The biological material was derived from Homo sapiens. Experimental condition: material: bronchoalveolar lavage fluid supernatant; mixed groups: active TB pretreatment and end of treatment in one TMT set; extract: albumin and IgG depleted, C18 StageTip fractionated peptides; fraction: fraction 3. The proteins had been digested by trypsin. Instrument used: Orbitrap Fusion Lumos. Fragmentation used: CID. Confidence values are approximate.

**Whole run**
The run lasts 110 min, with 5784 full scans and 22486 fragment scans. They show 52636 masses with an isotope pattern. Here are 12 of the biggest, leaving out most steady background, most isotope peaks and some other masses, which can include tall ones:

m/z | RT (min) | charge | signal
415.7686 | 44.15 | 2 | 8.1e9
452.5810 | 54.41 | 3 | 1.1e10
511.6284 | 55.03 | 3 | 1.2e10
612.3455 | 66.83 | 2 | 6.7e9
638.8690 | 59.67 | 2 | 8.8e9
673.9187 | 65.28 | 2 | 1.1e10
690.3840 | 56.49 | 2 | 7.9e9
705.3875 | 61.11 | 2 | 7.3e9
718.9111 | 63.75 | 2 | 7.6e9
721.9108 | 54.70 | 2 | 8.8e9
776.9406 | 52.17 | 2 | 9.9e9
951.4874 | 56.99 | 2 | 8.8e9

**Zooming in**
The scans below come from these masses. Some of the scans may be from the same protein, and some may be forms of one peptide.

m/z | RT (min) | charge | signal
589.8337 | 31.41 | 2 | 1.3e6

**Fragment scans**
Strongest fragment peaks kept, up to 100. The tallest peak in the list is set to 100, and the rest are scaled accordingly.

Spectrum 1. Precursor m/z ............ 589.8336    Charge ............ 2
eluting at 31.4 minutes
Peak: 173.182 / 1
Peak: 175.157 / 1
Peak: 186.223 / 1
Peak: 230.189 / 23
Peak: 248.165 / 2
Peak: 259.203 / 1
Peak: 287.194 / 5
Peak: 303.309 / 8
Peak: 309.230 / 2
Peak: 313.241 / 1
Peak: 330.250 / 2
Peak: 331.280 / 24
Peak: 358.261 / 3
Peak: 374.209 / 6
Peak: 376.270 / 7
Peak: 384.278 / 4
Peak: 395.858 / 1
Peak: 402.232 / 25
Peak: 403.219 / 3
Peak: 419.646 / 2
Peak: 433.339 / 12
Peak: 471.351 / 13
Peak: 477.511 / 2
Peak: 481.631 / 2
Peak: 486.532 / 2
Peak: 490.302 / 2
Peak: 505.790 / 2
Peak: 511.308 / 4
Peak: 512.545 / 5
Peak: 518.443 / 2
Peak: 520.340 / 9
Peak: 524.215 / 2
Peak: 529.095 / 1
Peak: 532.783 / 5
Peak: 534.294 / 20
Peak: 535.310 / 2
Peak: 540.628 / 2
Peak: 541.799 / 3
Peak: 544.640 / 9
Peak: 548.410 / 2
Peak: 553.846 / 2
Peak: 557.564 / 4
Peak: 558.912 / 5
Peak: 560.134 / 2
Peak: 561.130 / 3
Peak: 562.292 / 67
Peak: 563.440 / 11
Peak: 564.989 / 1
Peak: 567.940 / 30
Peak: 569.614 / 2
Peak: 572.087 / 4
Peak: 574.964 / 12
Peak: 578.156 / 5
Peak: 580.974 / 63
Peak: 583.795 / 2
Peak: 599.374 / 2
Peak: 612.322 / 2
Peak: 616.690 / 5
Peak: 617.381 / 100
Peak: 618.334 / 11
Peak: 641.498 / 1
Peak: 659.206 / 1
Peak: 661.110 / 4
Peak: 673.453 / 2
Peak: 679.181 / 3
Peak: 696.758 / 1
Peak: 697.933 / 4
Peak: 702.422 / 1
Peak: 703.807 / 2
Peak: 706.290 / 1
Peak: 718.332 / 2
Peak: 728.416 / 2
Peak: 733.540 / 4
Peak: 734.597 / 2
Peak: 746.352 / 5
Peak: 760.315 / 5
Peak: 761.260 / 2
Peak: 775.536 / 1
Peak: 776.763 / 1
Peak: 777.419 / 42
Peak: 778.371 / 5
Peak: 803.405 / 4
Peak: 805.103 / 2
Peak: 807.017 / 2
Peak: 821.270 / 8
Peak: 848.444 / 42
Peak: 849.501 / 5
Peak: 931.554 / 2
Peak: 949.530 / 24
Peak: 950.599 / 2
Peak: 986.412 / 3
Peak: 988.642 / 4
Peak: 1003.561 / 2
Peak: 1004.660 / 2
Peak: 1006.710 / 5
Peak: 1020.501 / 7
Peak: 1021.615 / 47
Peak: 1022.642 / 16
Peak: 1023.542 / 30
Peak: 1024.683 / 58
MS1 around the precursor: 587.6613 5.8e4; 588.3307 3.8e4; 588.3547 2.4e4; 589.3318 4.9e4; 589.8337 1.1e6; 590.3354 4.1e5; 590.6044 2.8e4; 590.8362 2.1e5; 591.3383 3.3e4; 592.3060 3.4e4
Annotated peaks: y1-H2O+ at 358.26, y1+ at 376.27, y3+ at 520.34, a3+ at 534.29, b3+ at 562.29, y4-H2O+ at 599.37, y4+ at 617.38, b5+ at 746.35, y5+ at 777.42, b6+ at 803.41, y6+ at 848.44
Peptide call: (+229.16)-TAC(+57.02)PSGK(+229.16)
Confidence: near certain, 99%
Also possible: none in contention

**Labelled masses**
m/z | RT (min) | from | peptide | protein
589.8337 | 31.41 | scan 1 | (+229.16)-TAC(+57.02)PSGK(+229.16) | MSLN